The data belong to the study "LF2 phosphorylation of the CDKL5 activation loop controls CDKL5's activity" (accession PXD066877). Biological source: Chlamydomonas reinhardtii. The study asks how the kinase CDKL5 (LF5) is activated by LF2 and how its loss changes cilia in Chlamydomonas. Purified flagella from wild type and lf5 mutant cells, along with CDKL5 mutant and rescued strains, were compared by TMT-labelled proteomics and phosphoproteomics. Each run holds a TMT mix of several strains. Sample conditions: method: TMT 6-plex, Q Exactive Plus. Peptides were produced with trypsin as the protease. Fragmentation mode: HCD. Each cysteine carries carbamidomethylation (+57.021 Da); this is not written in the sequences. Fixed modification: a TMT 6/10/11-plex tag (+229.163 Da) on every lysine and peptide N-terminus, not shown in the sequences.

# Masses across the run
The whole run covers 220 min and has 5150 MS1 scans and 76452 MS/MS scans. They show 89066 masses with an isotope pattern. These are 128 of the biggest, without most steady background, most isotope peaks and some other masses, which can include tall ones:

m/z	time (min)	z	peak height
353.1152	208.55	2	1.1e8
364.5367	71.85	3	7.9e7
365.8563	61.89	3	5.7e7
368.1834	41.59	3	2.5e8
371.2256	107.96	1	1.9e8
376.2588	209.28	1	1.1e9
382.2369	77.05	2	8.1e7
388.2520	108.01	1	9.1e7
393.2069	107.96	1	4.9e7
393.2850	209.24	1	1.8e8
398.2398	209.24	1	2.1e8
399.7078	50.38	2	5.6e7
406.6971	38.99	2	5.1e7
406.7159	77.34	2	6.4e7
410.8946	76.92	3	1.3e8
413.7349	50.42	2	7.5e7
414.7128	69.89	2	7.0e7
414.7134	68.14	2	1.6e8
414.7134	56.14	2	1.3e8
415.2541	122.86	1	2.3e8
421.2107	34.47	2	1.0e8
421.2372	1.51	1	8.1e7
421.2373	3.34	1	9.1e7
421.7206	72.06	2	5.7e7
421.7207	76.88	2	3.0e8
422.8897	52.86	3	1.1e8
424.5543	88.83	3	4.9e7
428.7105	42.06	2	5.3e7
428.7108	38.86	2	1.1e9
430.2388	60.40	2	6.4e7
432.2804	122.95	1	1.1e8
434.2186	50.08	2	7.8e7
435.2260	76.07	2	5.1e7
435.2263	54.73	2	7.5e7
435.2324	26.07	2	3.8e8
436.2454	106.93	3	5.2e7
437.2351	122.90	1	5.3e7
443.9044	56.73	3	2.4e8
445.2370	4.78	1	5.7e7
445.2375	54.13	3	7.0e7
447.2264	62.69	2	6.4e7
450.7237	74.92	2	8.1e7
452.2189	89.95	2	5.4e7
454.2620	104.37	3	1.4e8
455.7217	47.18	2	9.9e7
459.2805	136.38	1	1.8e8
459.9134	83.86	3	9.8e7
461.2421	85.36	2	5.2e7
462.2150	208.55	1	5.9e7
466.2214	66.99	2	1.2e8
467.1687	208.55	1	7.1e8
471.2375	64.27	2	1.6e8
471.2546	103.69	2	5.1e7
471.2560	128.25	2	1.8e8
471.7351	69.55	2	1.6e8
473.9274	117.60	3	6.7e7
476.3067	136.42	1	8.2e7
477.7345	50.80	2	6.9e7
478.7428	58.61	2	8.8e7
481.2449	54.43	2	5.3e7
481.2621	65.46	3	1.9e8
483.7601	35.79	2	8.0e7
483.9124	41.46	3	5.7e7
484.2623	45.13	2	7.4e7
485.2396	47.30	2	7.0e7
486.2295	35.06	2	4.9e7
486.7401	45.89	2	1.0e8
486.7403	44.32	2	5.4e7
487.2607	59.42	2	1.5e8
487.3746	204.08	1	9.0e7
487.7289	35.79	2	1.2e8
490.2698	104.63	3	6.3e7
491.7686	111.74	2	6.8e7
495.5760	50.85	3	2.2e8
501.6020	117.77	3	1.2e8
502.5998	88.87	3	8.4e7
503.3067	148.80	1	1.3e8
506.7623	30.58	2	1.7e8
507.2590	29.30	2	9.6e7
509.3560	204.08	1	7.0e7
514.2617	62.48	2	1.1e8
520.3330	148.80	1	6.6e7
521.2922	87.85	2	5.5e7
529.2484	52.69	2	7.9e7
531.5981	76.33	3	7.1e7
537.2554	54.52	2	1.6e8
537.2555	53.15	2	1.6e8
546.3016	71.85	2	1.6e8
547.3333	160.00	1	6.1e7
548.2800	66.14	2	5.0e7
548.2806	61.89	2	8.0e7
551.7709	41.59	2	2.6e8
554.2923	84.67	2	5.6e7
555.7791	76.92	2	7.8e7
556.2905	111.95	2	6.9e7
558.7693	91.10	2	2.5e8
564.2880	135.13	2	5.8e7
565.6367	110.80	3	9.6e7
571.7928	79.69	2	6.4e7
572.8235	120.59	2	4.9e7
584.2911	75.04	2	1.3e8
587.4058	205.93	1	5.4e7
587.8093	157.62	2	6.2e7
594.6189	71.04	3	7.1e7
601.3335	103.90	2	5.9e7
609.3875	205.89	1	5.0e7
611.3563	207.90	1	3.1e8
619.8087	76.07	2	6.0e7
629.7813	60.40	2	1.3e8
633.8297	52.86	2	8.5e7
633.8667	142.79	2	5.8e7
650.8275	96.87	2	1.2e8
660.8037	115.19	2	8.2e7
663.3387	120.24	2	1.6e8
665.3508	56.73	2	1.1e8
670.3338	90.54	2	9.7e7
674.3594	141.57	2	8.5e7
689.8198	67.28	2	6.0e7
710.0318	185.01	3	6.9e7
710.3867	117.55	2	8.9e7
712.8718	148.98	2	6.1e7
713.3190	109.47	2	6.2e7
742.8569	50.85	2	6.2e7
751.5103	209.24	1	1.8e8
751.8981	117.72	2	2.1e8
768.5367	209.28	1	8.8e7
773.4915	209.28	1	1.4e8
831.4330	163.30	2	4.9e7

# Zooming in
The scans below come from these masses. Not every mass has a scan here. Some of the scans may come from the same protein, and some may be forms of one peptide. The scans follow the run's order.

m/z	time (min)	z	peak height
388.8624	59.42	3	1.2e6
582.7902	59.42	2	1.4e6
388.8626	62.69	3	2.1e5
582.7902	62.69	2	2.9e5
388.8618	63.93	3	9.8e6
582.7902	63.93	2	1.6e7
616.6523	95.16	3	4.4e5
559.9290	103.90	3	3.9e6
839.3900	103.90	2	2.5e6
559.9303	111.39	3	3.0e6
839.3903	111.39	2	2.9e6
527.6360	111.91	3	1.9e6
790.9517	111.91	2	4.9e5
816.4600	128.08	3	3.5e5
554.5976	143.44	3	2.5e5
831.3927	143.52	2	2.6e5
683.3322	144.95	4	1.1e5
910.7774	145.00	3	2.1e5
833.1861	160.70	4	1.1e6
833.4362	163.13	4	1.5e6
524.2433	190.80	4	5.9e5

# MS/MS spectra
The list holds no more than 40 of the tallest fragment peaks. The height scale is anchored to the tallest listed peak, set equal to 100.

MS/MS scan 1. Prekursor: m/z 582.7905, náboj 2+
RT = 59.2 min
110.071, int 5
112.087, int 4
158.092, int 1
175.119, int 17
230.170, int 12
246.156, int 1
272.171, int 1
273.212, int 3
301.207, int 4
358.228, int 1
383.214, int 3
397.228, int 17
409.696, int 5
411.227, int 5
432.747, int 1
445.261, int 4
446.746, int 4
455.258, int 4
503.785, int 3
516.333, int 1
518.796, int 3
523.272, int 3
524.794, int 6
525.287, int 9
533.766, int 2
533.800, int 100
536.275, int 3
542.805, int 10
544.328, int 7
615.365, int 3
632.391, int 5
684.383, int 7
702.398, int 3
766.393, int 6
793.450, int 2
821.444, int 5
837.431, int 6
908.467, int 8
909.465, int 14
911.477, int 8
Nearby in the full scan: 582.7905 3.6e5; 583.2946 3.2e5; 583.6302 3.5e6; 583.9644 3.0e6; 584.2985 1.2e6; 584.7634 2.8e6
Candidate sequences: {"AGSVAS[+79.9663]HAR": "99%"}
From: Uncharacterized protein (CHLRE_11g468850v5, A0A2K3D882)
Assignments:
110.071, int 5 immonium H
112.087, int 4 immonium R-NH3
158.092, int 1 y(1)-NH3+
175.119, int 17 y(1)+
230.170, int 12 cleaved tag
246.156, int 1 y(2)+
272.171, int 1 ?
273.212, int 3 a(1)+
301.207, int 4 b(1)+
358.228, int 1 b(2)+
383.214, int 3 y(3)+
397.228, int 17 ?
409.696, int 5 ?
411.227, int 5 b(7)-H3PO4++
432.747, int 1 ?
445.261, int 4 b(3)+
446.746, int 4 b(8)-H3PO4++
455.258, int 4 ?
503.785, int 3 ?
516.333, int 1 a(4)+
518.796, int 3 ?
523.272, int 3 y(5)-H3PO4+
524.794, int 6 ?
525.287, int 9 ?
533.766, int 2 ?
533.800, int 100 parent-H3PO4++
536.275, int 3 ?
542.805, int 10 ?
544.328, int 7 b(4)+
615.365, int 3 b(5)+
632.391, int 5 ?
684.383, int 7 b(6)-H3PO4+
702.398, int 3 ?
766.393, int 6 y(8)-H3PO4+
793.450, int 2 ?
821.444, int 5 b(7)-H3PO4+
837.431, int 6 ?
908.467, int 8 ?
909.465, int 14 ?
911.477, int 8 ?

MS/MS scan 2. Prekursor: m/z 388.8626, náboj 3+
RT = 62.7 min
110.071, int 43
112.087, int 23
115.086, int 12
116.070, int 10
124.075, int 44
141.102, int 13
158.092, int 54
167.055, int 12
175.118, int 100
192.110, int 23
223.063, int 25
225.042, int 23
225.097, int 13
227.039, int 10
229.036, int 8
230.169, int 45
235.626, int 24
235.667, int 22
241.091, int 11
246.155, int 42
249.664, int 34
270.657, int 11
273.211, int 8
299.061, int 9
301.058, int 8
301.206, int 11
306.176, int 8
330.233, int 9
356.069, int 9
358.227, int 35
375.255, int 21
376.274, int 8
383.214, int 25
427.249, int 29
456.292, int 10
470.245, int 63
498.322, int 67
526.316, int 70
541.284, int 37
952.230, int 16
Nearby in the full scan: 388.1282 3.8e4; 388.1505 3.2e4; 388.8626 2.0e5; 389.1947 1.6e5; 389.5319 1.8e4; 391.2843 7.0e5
Same neutral mass as scan 1, at another charge, but 3 min later. A modification may sit on another residue here, which would move the fragments between the two sites. Recurring here: that scan's b(1)+, b(2)+, y(1)+, y(2)+ and y(3)+.
Candidate sequences: {"AGS[+79.9663]VASHAR": "99%"}
From: Uncharacterized protein (CHLRE_11g468850v5, A0A2K3D882)
Assignments:
110.071, int 43 immonium H
112.087, int 23 immonium R-NH3
115.086, int 12 ?
116.070, int 10 ?
124.075, int 44 ?
141.102, int 13 ?
158.092, int 54 y(1)-NH3+
167.055, int 12 ?
175.118, int 100 y(1)+
192.110, int 23 y(3)++
223.063, int 25 ?
225.042, int 23 ?
225.097, int 13 int SH
227.039, int 10 ?
229.036, int 8 ?
230.169, int 45 cleaved tag
235.626, int 24 y(4)++
235.667, int 22 ?
241.091, int 11 ?
246.155, int 42 y(2)+
249.664, int 34 ?
270.657, int 11 ?
273.211, int 8 a(1)+
299.061, int 9 ?
301.058, int 8 ?
301.206, int 11 b(1)+
306.176, int 8 ?
330.233, int 9 a(2)+
356.069, int 9 ?
358.227, int 35 b(2)+
375.255, int 21 ?
376.274, int 8 ?
383.214, int 25 y(3)+
427.249, int 29 b(3)-H3PO4+
456.292, int 10 ?
470.245, int 63 y(4)+
498.322, int 67 ?
526.316, int 70 b(4)-H3PO4+
541.284, int 37 y(5)+
952.230, int 16 ?

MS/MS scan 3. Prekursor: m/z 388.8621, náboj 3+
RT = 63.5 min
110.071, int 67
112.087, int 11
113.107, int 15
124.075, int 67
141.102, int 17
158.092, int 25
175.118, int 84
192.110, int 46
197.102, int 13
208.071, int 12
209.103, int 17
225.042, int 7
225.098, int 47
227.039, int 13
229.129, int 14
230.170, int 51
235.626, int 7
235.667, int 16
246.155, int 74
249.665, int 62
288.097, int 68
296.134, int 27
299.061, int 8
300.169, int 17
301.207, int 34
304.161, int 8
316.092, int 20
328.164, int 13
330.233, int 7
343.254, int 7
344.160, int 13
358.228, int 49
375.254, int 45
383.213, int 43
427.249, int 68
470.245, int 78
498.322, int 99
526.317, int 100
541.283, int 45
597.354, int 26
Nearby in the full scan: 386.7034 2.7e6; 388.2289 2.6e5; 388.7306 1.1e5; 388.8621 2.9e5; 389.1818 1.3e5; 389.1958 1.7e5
Same precursor as scan 2. The peaks in common include that scan's b(2)+, y(1)+, y(2)+, y(3)+, y(3)++, y(4)+, y(4)++ and y(5)+.
Candidate sequences: {"AGS[+79.9663]VASHAR": "99%"}
From: Uncharacterized protein (CHLRE_11g468850v5, A0A2K3D882)
Assignments:
110.071, int 67 immonium H
112.087, int 11 immonium R-NH3
113.107, int 15 ?
124.075, int 67 ?
141.102, int 17 ?
158.092, int 25 y(1)-NH3+
175.118, int 84 y(1)+
192.110, int 46 y(3)++
197.102, int 13 int SH-CO
208.071, int 12 ?
209.103, int 17 int HA
225.042, int 7 ?
225.098, int 47 int SH
227.039, int 13 ?
229.129, int 14 y(2)-NH3+
230.170, int 51 cleaved tag
235.626, int 7 y(4)++
235.667, int 16 ?
246.155, int 74 y(2)+
249.665, int 62 ?
288.097, int 68 ?
296.134, int 27 int ASH
299.061, int 8 ?
300.169, int 17 ?
301.207, int 34 b(1)+
304.161, int 8 ?
316.092, int 20 ?
328.164, int 13 ?
330.233, int 7 a(2)+
343.254, int 7 ?
344.160, int 13 ?
358.228, int 49 b(2)+
375.254, int 45 ?
383.213, int 43 y(3)+
427.249, int 68 b(3)-H3PO4+
470.245, int 78 y(4)+
498.322, int 99 ?
526.317, int 100 b(4)-H3PO4+
541.283, int 45 y(5)+
597.354, int 26 b(5)-H3PO4+

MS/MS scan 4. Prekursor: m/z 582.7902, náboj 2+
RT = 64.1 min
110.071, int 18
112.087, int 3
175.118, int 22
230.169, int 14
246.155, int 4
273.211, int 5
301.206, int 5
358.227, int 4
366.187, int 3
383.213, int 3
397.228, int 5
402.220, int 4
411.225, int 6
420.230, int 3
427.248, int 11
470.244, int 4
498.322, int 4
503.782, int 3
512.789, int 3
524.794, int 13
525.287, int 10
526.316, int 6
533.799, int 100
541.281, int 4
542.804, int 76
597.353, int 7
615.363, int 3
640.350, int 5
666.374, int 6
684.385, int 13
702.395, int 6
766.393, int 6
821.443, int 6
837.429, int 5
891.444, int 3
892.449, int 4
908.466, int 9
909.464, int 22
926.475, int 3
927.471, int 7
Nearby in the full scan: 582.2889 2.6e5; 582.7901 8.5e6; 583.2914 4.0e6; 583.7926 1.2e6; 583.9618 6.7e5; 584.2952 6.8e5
The same neutral mass as scan 2, at another charge. The peaks in common include scan 2's b(1)+, b(2)+, y(1)+, y(2)+, y(3)+, y(4)+ and y(5)+.
Candidate sequences: {"AGS[+79.9663]VASHAR": "99%"}
From: Uncharacterized protein (CHLRE_11g468850v5, A0A2K3D882)
Assignments:
110.071, int 18 immonium H
112.087, int 3 immonium R-NH3
175.118, int 22 y(1)+
230.169, int 14 cleaved tag
246.155, int 4 y(2)+
273.211, int 5 a(1)+
301.206, int 5 b(1)+
358.227, int 4 b(2)+
366.187, int 3 y(3)-NH3+
383.213, int 3 y(3)+
397.228, int 5 ?
402.220, int 4 ?
411.225, int 6 b(7)-H3PO4++
420.230, int 3 ?
427.248, int 11 b(3)-H3PO4+
470.244, int 4 y(4)+
498.322, int 4 ?
503.782, int 3 ?
512.789, int 3 ?
524.794, int 13 ?
525.287, int 10 ?
526.316, int 6 b(4)-H3PO4+
533.799, int 100 parent-H3PO4++
541.281, int 4 y(5)+
542.804, int 76 ?
597.353, int 7 b(5)-H3PO4+
615.363, int 3 ?
640.350, int 5 y(6)+
666.374, int 6 ?
684.385, int 13 b(6)-H3PO4+
702.395, int 6 ?
766.393, int 6 y(8)-H3PO4+
821.443, int 6 b(7)-H3PO4+
837.429, int 5 ?
891.444, int 3 ?
892.449, int 4 ?
908.466, int 9 ?
909.464, int 22 ?
926.475, int 3 ?
927.471, int 7 ?

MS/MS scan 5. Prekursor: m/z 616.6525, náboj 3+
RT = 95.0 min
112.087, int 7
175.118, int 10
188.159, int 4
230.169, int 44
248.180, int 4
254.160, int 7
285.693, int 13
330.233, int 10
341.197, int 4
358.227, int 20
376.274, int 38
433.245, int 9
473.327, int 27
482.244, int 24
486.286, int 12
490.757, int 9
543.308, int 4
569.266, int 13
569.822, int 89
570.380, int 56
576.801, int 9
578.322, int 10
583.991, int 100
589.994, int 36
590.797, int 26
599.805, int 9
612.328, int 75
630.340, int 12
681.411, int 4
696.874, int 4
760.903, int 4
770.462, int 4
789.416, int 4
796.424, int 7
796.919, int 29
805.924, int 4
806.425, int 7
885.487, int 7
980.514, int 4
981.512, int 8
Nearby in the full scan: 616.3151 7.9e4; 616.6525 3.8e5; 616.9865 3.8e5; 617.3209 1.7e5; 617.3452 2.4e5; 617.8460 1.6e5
Candidate sequences: {"QQGS[+79.9663]PRDAEPPK": "99%"}
From: Uncharacterized protein (CHLRE_11g468850v5, A0A2K3D882)
Assignments:
112.087, int 7 immonium R-NH3
175.118, int 10 ?
188.159, int 4 ?
230.169, int 44 cleaved tag
248.180, int 4 ?
254.160, int 7 int PR
285.693, int 13 y(3)++
330.233, int 10 a(1)+
341.197, int 4 ?
358.227, int 20 b(1)+
376.274, int 38 y(1)+
433.245, int 9 b(6)-H3PO4++
473.327, int 27 y(2)+
482.244, int 24 ?
486.286, int 12 b(2)+
490.757, int 9 b(7)-H3PO4++
543.308, int 4 b(3)+
569.266, int 13 int PRDAE
569.822, int 89 y(8)++
570.380, int 56 y(3)+
576.801, int 9 ?
578.322, int 10 ?
583.991, int 100 parent-H3PO4+++
589.994, int 36 ?
590.797, int 26 b(9)-H3PO4++
599.805, int 9 ?
612.328, int 75 b(4)-H3PO4+
630.340, int 12 ?
681.411, int 4 y(4)-H2O+
696.874, int 4 y(11)-H3PO4++
760.903, int 4 ?
770.462, int 4 y(5)+
789.416, int 4 ?
796.424, int 7 ?
796.919, int 29 ?
805.924, int 4 ?
806.425, int 7 ?
885.487, int 7 y(6)+
980.514, int 4 b(7)-H3PO4+
981.512, int 8 ?

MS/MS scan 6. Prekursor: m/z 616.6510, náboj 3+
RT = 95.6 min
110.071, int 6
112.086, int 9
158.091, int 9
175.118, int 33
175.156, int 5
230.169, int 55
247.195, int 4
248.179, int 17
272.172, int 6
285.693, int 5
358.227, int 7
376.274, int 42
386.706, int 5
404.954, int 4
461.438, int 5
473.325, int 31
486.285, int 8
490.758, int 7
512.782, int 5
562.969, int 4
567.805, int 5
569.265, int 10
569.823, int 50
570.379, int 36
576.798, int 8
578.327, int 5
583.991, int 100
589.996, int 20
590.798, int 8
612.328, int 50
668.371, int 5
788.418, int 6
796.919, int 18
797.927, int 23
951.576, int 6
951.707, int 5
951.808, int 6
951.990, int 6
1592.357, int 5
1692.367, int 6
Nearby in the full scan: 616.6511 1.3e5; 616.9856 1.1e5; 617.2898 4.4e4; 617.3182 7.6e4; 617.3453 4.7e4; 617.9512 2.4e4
Same precursor as scan 5. Shared peaks include that scan's b(1)+, b(2)+, y(1)+, y(2)+, y(3)+, y(3)++ and y(8)++.
Candidate sequences: {"QQGS[+79.9663]PRDAEPPK": "99%"}
From: Uncharacterized protein (CHLRE_11g468850v5, A0A2K3D882)
Assignments:
110.071, int 6 ?
112.086, int 9 immonium R-NH3
158.091, int 9 ?
175.118, int 33 ?
175.156, int 5 ?
230.169, int 55 cleaved tag
247.195, int 4 ?
248.179, int 17 ?
272.172, int 6 ?
285.693, int 5 y(3)++
358.227, int 7 b(1)+
376.274, int 42 y(1)+
386.706, int 5 ?
404.954, int 4 ?
461.438, int 5 ?
473.325, int 31 y(2)+
486.285, int 8 b(2)+
490.758, int 7 b(7)-H3PO4++
512.782, int 5 y(7)-NH3++
562.969, int 4 ?
567.805, int 5 ?
569.265, int 10 int PRDAE
569.823, int 50 y(8)++
570.379, int 36 y(3)+
576.798, int 8 ?
578.327, int 5 ?
583.991, int 100 parent-H3PO4+++
589.996, int 20 ?
590.798, int 8 b(9)-H3PO4++
612.328, int 50 b(4)-H3PO4+
668.371, int 5 ?
788.418, int 6 ?
796.919, int 18 ?
797.927, int 23 ?
951.576, int 6 ?
951.707, int 5 ?
951.808, int 6 ?
951.990, int 6 ?
1592.357, int 5 ?
1692.367, int 6 ?

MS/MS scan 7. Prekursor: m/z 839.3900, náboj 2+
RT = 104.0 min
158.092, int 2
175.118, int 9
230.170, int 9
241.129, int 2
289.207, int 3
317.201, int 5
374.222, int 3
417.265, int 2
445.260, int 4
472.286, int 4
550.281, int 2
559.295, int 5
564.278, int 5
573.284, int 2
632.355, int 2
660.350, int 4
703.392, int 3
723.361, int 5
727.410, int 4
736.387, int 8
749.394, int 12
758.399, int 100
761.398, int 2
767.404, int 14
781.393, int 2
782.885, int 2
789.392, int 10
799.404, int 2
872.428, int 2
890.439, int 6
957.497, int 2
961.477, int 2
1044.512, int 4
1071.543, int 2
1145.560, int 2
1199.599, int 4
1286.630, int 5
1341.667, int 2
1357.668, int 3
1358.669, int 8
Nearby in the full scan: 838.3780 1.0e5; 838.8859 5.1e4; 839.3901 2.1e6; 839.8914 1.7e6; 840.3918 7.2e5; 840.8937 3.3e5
Candidate sequences: {"SGANTETAT[+79.9663]TLM[+15.9949]R": "80%", "SGANTETATT[+79.9663]LM[+15.9949]R": "15%"}
From: Uncharacterized protein (CHLRE_11g468850v5, A0A2K3D882)
Assignments (best match):
158.092, int 2 y(1)-NH3+
175.118, int 9 y(1)+
230.170, int 9 cleaved tag
241.129, int 2 ?
289.207, int 3 a(1)+
317.201, int 5 b(1)+
374.222, int 3 b(2)+
417.265, int 2 a(3)+
445.260, int 4 b(3)+
472.286, int 4 y(4)-CH4SO+
550.281, int 2 ?
559.295, int 5 ?
564.278, int 5 ?
573.284, int 2 ?
632.355, int 2 a(5)+
660.350, int 4 b(5)+
703.392, int 3 ?
723.361, int 5 ?
727.410, int 4 ?
736.387, int 8 ?
749.394, int 12 ?
758.399, int 100 ?
761.398, int 2 a(6)+
767.404, int 14 ?
781.393, int 2 ?
782.885, int 2 ?
789.392, int 10 b(6)+
799.404, int 2 ?
872.428, int 2 b(7)-H2O+
890.439, int 6 b(7)+
957.497, int 2 ?
961.477, int 2 b(8)+
1044.512, int 4 b(9)-H3PO4+
1071.543, int 2 ?
1145.560, int 2 b(10)-H3PO4+
1199.599, int 4 ?
1286.630, int 5 ?
1341.667, int 2 ?
1357.668, int 3 ?
1358.669, int 8 ?

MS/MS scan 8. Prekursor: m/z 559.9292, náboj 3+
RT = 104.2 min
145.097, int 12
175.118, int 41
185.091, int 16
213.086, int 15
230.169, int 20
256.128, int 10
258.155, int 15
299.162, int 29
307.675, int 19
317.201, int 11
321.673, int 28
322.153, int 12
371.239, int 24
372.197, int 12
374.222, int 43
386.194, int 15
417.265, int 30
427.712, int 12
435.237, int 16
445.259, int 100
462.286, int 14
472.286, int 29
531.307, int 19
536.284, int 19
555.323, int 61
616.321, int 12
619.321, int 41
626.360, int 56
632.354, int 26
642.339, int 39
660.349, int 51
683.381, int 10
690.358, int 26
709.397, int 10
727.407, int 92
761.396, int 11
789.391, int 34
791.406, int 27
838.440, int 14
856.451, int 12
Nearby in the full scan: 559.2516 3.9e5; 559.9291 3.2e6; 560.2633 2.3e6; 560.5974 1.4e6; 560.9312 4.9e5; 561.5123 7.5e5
Candidate sequences: {"SGANTETAT[+79.9663]TLM[+15.9949]R": "90%", "SGANTETATT[+79.9663]LM[+15.9949]R": "5%"}
From: Uncharacterized protein (CHLRE_11g468850v5, A0A2K3D882)
Assignments (best match):
145.097, int 12 ?
175.118, int 41 y(1)+
185.091, int 16 ?
213.086, int 15 ?
230.169, int 20 cleaved tag
256.128, int 10 ?
258.155, int 15 y(2)-CH4SO+
299.162, int 29 ?
307.675, int 19 ?
317.201, int 11 b(1)+
321.673, int 28 ?
322.153, int 12 y(2)+
371.239, int 24 y(3)-CH4SO+
372.197, int 12 ?
374.222, int 43 b(2)+
386.194, int 15 ?
417.265, int 30 a(3)+
427.712, int 12 ?
435.237, int 16 y(3)+
445.259, int 100 b(3)+
462.286, int 14 ?
472.286, int 29 y(4)-CH4SO+
531.307, int 19 ?
536.284, int 19 y(4)+
555.323, int 61 ?
616.321, int 12 ?
619.321, int 41 y(5)-H3PO4+
626.360, int 56 ?
632.354, int 26 a(5)+
642.339, int 39 b(5)-H2O+
660.349, int 51 b(5)+
683.381, int 10 ?
690.358, int 26 y(6)-H3PO4+
709.397, int 10 ?
727.407, int 92 ?
761.396, int 11 a(6)+
789.391, int 34 b(6)+
791.406, int 27 y(7)-H3PO4+
838.440, int 14 ?
856.451, int 12 ?

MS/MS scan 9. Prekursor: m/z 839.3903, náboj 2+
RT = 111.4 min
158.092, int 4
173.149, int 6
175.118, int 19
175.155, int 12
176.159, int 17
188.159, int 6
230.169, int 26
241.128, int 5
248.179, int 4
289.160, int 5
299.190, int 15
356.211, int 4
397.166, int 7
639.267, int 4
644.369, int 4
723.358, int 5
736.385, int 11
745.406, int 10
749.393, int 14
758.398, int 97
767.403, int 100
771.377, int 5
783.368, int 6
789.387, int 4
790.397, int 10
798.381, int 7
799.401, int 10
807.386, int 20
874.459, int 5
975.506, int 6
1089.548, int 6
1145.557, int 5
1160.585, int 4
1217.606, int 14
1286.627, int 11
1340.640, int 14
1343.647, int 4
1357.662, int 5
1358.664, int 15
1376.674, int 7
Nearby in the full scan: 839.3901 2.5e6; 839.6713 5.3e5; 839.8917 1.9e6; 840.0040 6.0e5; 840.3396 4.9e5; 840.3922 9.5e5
Candidate sequences: {"S[+79.9663]GANTETATTLM[+15.9949]R": "90%"}
From: Uncharacterized protein (CHLRE_11g468850v5, A0A2K3D882)
Assignments:
158.092, int 4 y(1)-NH3+
173.149, int 6 ?
175.118, int 19 y(1)+
175.155, int 12 ?
176.159, int 17 ?
188.159, int 6 ?
230.169, int 26 cleaved tag
241.128, int 5 ?
248.179, int 4 ?
289.160, int 5 ?
299.190, int 15 ?
356.211, int 4 b(2)-H3PO4+
397.166, int 7 b(1)+
639.267, int 4 b(4)+
644.369, int 4 y(6)-CH4SO+
723.358, int 5 ?
736.385, int 11 ?
745.406, int 10 ?
749.393, int 14 ?
758.398, int 97 ?
767.403, int 100 ?
771.377, int 5 b(6)-H3PO4+
783.368, int 6 ?
789.387, int 4 ?
790.397, int 10 parent-H3PO4++
798.381, int 7 ?
799.401, int 10 ?
807.386, int 20 parent-CH4SO++
874.459, int 5 y(8)-CH4SO+
975.506, int 6 y(9)-CH4SO+
1089.548, int 6 y(10)-CH4SO+
1145.557, int 5 b(10)-H3PO4+
1160.585, int 4 y(11)-CH4SO+
1217.606, int 14 y(12)-CH4SO+
1286.627, int 11 ?
1340.640, int 14 ?
1343.647, int 4 ?
1357.662, int 5 ?
1358.664, int 15 ?
1376.674, int 7 ?

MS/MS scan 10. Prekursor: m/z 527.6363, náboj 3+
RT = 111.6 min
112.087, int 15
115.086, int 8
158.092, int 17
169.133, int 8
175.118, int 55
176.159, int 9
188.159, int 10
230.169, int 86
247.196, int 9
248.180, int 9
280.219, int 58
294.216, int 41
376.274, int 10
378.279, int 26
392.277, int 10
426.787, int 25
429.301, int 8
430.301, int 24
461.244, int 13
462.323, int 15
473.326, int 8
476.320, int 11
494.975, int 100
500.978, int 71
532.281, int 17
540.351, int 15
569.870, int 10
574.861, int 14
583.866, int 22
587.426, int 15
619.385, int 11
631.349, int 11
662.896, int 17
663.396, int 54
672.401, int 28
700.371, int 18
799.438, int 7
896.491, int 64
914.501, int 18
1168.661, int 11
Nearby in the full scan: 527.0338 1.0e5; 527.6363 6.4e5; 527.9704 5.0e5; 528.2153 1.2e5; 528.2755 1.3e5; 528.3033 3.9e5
Candidate sequences: {"KPVS[+79.9663]VAGSAAR": "99%"}
From: Uncharacterized protein (CHLRE_11g468850v5, A0A2K3D882)
Assignments:
112.087, int 15 immonium R-NH3
115.086, int 8 ?
158.092, int 17 y(1)-NH3+
169.133, int 8 ?
175.118, int 55 y(1)+
176.159, int 9 ?
188.159, int 10 ?
230.169, int 86 cleaved tag
247.196, int 9 ?
248.180, int 9 ?
280.219, int 58 ?
294.216, int 41 b(1)++
376.274, int 10 ?
378.279, int 26 ?
392.277, int 10 b(3)++
426.787, int 25 b(4)-H3PO4++
429.301, int 8 ?
430.301, int 24 ?
461.244, int 13 y(5)+
462.323, int 15 ?
473.326, int 8 ?
476.320, int 11 b(5)-H3PO4++
494.975, int 100 parent-H3PO4+++
500.978, int 71 ?
532.281, int 17 y(6)+
540.351, int 15 b(7)-H3PO4++
569.870, int 10 ?
574.861, int 14 ?
583.866, int 22 b(8)-H3PO4++
587.426, int 15 b(1)+
619.385, int 11 b(9)-H3PO4++
631.349, int 11 y(7)+
662.896, int 17 ?
663.396, int 54 ?
672.401, int 28 ?
700.371, int 18 y(8)-H3PO4+
799.438, int 7 y(9)-H3PO4+
896.491, int 64 y(10)-H3PO4+
914.501, int 18 ?
1168.661, int 11 ?

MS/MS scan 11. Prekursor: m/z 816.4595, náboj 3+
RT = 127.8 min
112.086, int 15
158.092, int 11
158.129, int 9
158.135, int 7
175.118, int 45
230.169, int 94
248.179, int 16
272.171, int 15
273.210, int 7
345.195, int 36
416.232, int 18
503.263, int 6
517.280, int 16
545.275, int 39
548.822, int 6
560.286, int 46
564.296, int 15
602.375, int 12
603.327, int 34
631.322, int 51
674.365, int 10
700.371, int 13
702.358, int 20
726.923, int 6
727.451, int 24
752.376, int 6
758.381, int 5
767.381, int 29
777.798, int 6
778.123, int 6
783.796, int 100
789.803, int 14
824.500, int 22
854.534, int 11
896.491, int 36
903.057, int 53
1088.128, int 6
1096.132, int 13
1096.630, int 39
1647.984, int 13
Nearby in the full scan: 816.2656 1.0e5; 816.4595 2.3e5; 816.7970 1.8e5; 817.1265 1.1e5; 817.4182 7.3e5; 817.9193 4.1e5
Candidate sequences: {"DAEPPKKPVS[+79.9663]VAGSAAR": "55%", "DAEPPKKPVSVAGS[+79.9663]AAR": "45%"}
From: Uncharacterized protein (CHLRE_11g468850v5, A0A2K3D882)
Assignments (best match):
112.086, int 15 immonium R-NH3
158.092, int 11 y(1)-NH3+
158.129, int 9 ?
158.135, int 7 ?
175.118, int 45 y(1)+
230.169, int 94 cleaved tag
248.179, int 16 ?
272.171, int 15 ?
273.210, int 7 ?
345.195, int 36 b(1)+
416.232, int 18 b(2)+
503.263, int 6 ?
517.280, int 16 a(3)+
545.275, int 39 b(3)+
548.822, int 6 b(6)++
560.286, int 46 ?
564.296, int 15 ?
602.375, int 12 ?
603.327, int 34 ?
631.322, int 51 ?
674.365, int 10 ?
700.371, int 13 y(8)-H3PO4+
702.358, int 20 ?
726.923, int 6 ?
727.451, int 24 b(7)++
752.376, int 6 ?
758.381, int 5 ?
767.381, int 29 ?
777.798, int 6 ?
778.123, int 6 ?
783.796, int 100 parent-H3PO4+++
789.803, int 14 ?
824.500, int 22 ?
854.534, int 11 y(13)-H3PO4++
896.491, int 36 y(10)-H3PO4+
903.057, int 53 y(14)-H3PO4++
1088.128, int 6 b(16)-H3PO4++
1096.132, int 13 ?
1096.630, int 39 b(6)+
1647.984, int 13 ?

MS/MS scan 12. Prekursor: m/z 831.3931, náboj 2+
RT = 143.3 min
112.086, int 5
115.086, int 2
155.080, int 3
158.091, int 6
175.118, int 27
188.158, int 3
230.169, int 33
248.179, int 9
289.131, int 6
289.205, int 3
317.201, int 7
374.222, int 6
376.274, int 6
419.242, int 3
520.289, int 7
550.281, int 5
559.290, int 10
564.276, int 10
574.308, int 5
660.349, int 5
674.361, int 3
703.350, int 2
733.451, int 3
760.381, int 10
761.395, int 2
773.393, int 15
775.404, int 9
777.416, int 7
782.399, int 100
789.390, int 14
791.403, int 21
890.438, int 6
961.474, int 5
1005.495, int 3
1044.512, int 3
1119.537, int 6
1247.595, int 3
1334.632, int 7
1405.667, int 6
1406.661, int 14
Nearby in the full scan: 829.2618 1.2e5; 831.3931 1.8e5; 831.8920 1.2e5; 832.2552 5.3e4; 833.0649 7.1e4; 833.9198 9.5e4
Against scan 8, this peptide measures about 15.99 Da lighter. The peaks in common include that scan's b(1)+, b(2)+, b(5)+, b(6)+ and y(1)+. Moved by the same mass: scan 8's y(3)+ to 419.242, y(4)+ to 520.289.
Candidate sequences: {"SGANTETAT[+79.9663]TLMR": "95%"}
From: Uncharacterized protein (CHLRE_11g468850v5, A0A2K3D882)
Assignments:
112.086, int 5 immonium R-NH3
115.086, int 2 ?
155.080, int 3 ?
158.091, int 6 y(1)-NH3+
175.118, int 27 y(1)+
188.158, int 3 ?
230.169, int 33 cleaved tag
248.179, int 9 ?
289.131, int 6 y(2)-NH3+
289.205, int 3 a(1)+
317.201, int 7 b(1)+
374.222, int 6 b(2)+
376.274, int 6 ?
419.242, int 3 y(3)+
520.289, int 7 y(4)+
550.281, int 5 ?
559.290, int 10 ?
564.276, int 10 ?
574.308, int 5 ?
660.349, int 5 b(5)+
674.361, int 3 y(6)-H3PO4+
703.350, int 2 ?
733.451, int 3 ?
760.381, int 10 ?
761.395, int 2 a(6)+
773.393, int 15 ?
775.404, int 9 y(7)-H3PO4+
777.416, int 7 ?
782.399, int 100 parent-H3PO4++
789.390, int 14 b(6)+
791.403, int 21 ?
890.438, int 6 b(7)+
961.474, int 5 b(8)+
1005.495, int 3 y(9)-H3PO4+
1044.512, int 3 b(9)-H3PO4+
1119.537, int 6 y(10)-H3PO4+
1247.595, int 3 y(12)-H3PO4+
1334.632, int 7 ?
1405.667, int 6 ?
1406.661, int 14 ?

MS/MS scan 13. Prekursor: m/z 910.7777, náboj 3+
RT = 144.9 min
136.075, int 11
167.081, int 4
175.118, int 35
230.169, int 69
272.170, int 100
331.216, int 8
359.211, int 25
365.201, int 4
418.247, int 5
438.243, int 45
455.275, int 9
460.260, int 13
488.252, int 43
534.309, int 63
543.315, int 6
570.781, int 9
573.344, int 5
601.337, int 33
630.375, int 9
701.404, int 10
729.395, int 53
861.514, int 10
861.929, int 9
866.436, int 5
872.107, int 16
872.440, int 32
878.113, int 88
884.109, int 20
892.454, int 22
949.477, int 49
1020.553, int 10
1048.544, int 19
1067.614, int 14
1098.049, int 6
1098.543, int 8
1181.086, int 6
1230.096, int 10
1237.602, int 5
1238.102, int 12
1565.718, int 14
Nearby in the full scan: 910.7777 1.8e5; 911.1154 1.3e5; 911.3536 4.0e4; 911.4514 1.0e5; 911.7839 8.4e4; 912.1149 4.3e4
Candidate sequences: {"EELQYGVSNSNDGTNKPS[+79.9663]PR": "99%"}
From: Uncharacterized protein (CHLRE_11g468850v5, A0A2K3D882)
Assignments:
136.075, int 11 immonium Y
167.081, int 4 ?
175.118, int 35 y(1)+
230.169, int 69 cleaved tag
272.170, int 100 y(2)+
331.216, int 8 a(1)+
359.211, int 25 b(1)+
365.201, int 4 ?
418.247, int 5 ?
438.243, int 45 y(4)-H3PO4+
455.275, int 9 y(6)-H3PO4++
460.260, int 13 a(2)+
488.252, int 43 b(2)+
534.309, int 63 y(8)-H3PO4++
543.315, int 6 ?
570.781, int 9 ?
573.344, int 5 a(3)+
601.337, int 33 b(3)+
630.375, int 9 int GTNK
701.404, int 10 a(4)+
729.395, int 53 b(4)+
861.514, int 10 ?
861.929, int 9 ?
866.436, int 5 ?
872.107, int 16 ?
872.440, int 32 ?
878.113, int 88 parent-H3PO4+++
884.109, int 20 ?
892.454, int 22 b(5)+
949.477, int 49 b(6)+
1020.553, int 10 a(7)+
1048.544, int 19 b(7)+
1067.614, int 14 y(8)-H3PO4+
1098.049, int 6 b(16)++
1098.543, int 8 b(16)++ isotope
1181.086, int 6 b(18)-H3PO4++
1230.096, int 10 ?
1237.602, int 5 ?
1238.102, int 12 ?
1565.718, int 14 b(12)+

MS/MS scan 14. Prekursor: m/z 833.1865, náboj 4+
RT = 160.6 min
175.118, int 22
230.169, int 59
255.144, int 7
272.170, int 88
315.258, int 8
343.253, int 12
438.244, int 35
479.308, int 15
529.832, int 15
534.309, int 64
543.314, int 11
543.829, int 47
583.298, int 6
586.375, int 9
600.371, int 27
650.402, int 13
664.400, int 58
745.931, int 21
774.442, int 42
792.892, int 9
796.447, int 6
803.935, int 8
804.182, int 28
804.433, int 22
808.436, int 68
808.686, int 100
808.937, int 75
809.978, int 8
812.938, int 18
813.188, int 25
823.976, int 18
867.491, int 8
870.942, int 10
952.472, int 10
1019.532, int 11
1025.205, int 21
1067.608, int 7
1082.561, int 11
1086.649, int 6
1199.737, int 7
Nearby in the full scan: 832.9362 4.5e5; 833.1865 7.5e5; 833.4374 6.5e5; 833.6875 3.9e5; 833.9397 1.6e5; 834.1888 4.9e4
Candidate sequences: {"IQKEELQYGVSNSNDGTNKPS[+79.9663]PR selected as M+1": "98%"}
From: Uncharacterized protein (CHLRE_11g468850v5, A0A2K3D882)
Assignments:
175.118, int 22 y(1)+
230.169, int 59 cleaved tag
255.144, int 7 y(2)-NH3+
272.170, int 88 y(2)+
315.258, int 8 a(1)+
343.253, int 12 b(1)+
438.244, int 35 y(4)-H3PO4+
479.308, int 15 b(4)++
529.832, int 15 ?
534.309, int 64 y(8)-H3PO4++
543.314, int 11 ?
543.829, int 47 b(5)++
583.298, int 6 y(8)++
586.375, int 9 ?
600.371, int 27 b(6)++
650.402, int 13 ?
664.400, int 58 b(7)++
745.931, int 21 b(8)++
774.442, int 42 b(9)++
792.892, int 9 y(13)-H3PO4++
796.447, int 6 ?
803.935, int 8 ?
804.182, int 28 ?
804.433, int 22 ?
808.436, int 68 parent-H3PO4++++
808.686, int 100 parent-H3PO4++++ isotope
808.937, int 75 parent-H3PO4++++ 2nd isotope
809.978, int 8 ?
812.938, int 18 ?
813.188, int 25 ?
823.976, int 18 b(10)++
867.491, int 8 b(11)++
870.942, int 10 y(15)-H3PO4++
952.472, int 10 y(16)-H3PO4++
1019.532, int 11 ?
1025.205, int 21 ?
1067.608, int 7 y(8)-H3PO4+
1082.561, int 11 b(15)++
1086.649, int 6 b(5)+
1199.737, int 7 b(6)+

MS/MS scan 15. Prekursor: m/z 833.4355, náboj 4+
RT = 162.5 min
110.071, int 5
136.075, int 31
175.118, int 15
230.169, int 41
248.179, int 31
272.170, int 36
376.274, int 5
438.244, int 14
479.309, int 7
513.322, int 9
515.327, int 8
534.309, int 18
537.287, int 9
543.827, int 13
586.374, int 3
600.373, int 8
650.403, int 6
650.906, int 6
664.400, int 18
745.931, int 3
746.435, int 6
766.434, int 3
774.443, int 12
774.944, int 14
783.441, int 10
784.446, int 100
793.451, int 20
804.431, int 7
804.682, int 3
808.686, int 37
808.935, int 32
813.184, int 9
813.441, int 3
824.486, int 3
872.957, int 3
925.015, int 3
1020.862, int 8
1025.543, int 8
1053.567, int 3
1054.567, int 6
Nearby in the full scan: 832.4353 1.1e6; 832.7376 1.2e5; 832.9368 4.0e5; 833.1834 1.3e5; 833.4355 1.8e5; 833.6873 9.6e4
Candidate sequences: {"IQKEELQYGVSNSNDGTNKPS[+79.9663]PR selected as M+2": "90%"}
From: Uncharacterized protein (CHLRE_11g468850v5, A0A2K3D882)
Assignments:
110.071, int 5 ?
136.075, int 31 immonium Y
175.118, int 15 y(1)+
230.169, int 41 cleaved tag
248.179, int 31 ?
272.170, int 36 y(2)+
376.274, int 5 ?
438.244, int 14 y(4)-H3PO4+
479.309, int 7 b(4)++
513.322, int 9 ?
515.327, int 8 ?
534.309, int 18 y(8)-H3PO4++
537.287, int 9 ?
543.827, int 13 b(5)++
586.374, int 3 ?
600.373, int 8 b(6)++
650.403, int 6 ?
650.906, int 6 ?
664.400, int 18 b(7)++
745.931, int 3 b(8)++
746.435, int 6 b(8)++ isotope
766.434, int 3 ?
774.443, int 12 b(9)++
774.944, int 14 b(9)++ isotope
783.441, int 10 ?
784.446, int 100 ?
793.451, int 20 ?
804.431, int 7 ?
804.682, int 3 ?
808.686, int 37 ?
808.935, int 32 ?
813.184, int 9 ?
813.441, int 3 ?
824.486, int 3 ?
872.957, int 3 ?
925.015, int 3 ?
1020.862, int 8 ?
1025.543, int 8 ?
1053.567, int 3 ?
1054.567, int 6 ?

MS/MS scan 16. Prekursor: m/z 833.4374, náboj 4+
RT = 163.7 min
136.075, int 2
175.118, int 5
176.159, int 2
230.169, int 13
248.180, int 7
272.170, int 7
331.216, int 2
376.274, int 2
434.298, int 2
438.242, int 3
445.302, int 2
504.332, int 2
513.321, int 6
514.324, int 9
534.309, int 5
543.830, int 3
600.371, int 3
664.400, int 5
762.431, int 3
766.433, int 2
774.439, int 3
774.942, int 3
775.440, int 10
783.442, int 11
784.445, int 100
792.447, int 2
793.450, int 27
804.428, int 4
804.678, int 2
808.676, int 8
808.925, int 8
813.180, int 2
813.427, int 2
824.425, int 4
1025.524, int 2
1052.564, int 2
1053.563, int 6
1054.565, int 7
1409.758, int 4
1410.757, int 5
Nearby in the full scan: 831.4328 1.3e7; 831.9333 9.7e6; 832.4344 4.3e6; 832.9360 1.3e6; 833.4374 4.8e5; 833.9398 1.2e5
Candidate sequences: {"IQKEELQYGVSNSNDGTNKPS[+79.9663]PR selected as M+2": "80%", "IQKEELQYGVSNSNDGT[+79.9663]NKPSPR selected as M+2": "5%"}
From: Uncharacterized protein (CHLRE_11g468850v5, A0A2K3D882)
Assignments (best match):
136.075, int 2 immonium Y
175.118, int 5 y(1)+
176.159, int 2 ?
230.169, int 13 cleaved tag
248.180, int 7 ?
272.170, int 7 y(2)+
331.216, int 2 ?
376.274, int 2 ?
434.298, int 2 ?
438.242, int 3 y(4)-H3PO4+
445.302, int 2 ?
504.332, int 2 ?
513.321, int 6 ?
514.324, int 9 ?
534.309, int 5 y(8)-H3PO4++
543.830, int 3 b(5)++
600.371, int 3 b(6)++
664.400, int 5 b(7)++
762.431, int 3 ?
766.433, int 2 ?
774.439, int 3 b(9)++
774.942, int 3 b(9)++ isotope
775.440, int 10 b(9)++ 2nd isotope
783.442, int 11 ?
784.445, int 100 ?
792.447, int 2 ?
793.450, int 27 ?
804.428, int 4 ?
804.678, int 2 ?
808.676, int 8 ?
808.925, int 8 ?
813.180, int 2 ?
813.427, int 2 ?
824.425, int 4 ?
1025.524, int 2 ?
1052.564, int 2 ?
1053.563, int 6 ?
1054.565, int 7 ?
1409.758, int 4 ?
1410.757, int 5 ?

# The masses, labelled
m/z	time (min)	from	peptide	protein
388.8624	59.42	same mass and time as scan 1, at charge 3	AGSVAS[+79.9663]HAR	Uncharacterized protein (A0A2K3D882)
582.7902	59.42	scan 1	AGSVAS[+79.9663]HAR	Uncharacterized protein (A0A2K3D882)
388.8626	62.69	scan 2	AGS[+79.9663]VASHAR	Uncharacterized protein (A0A2K3D882)
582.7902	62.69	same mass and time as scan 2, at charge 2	AGS[+79.9663]VASHAR	Uncharacterized protein (A0A2K3D882)
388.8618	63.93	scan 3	AGS[+79.9663]VASHAR	Uncharacterized protein (A0A2K3D882)
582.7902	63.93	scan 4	AGS[+79.9663]VASHAR	Uncharacterized protein (A0A2K3D882)
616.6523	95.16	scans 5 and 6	QQGS[+79.9663]PRDAEPPK	Uncharacterized protein (A0A2K3D882)
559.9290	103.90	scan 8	SGANTETAT[+79.9663]TLM[+15.9949]R (site uncertain)	Uncharacterized protein (A0A2K3D882)
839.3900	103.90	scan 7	SGANTETAT[+79.9663]TLM[+15.9949]R (site uncertain)	Uncharacterized protein (A0A2K3D882)
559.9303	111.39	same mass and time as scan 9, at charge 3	S[+79.9663]GANTETATTLM[+15.9949]R	Uncharacterized protein (A0A2K3D882)
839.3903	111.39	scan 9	S[+79.9663]GANTETATTLM[+15.9949]R	Uncharacterized protein (A0A2K3D882)
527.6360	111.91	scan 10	KPVS[+79.9663]VAGSAAR	Uncharacterized protein (A0A2K3D882)
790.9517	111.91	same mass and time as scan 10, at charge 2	KPVS[+79.9663]VAGSAAR	Uncharacterized protein (A0A2K3D882)
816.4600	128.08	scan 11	DAEPPKKPVS[+79.9663]VAGSAAR (site uncertain)	Uncharacterized protein (A0A2K3D882)
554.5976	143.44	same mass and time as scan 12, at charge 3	SGANTETAT[+79.9663]TLMR	Uncharacterized protein (A0A2K3D882)
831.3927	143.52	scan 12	SGANTETAT[+79.9663]TLMR	Uncharacterized protein (A0A2K3D882)
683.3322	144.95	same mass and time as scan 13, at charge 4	EELQYGVSNSNDGTNKPS[+79.9663]PR	Uncharacterized protein (A0A2K3D882)
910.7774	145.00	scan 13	EELQYGVSNSNDGTNKPS[+79.9663]PR	Uncharacterized protein (A0A2K3D882)
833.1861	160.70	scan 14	IQKEELQYGVSNSNDGTNKPS[+79.9663]PR selected as M+1	Uncharacterized protein (A0A2K3D882)
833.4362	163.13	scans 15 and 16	IQKEELQYGVSNSNDGTNKPS[+79.9663]PR selected as M+2	Uncharacterized protein (A0A2K3D882)
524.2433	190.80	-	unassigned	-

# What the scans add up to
- Scans 1, 2, 3, 4, 5, 6, 7, 8, 9, 10, 11, 12, 13, 14, 15 and 16: 7 peptides of Uncharacterized protein (CHLRE_11g468850v5, A0A2K3D882). These scans cover residues 14-36, 67-89 and 93-114 of its 150 residues.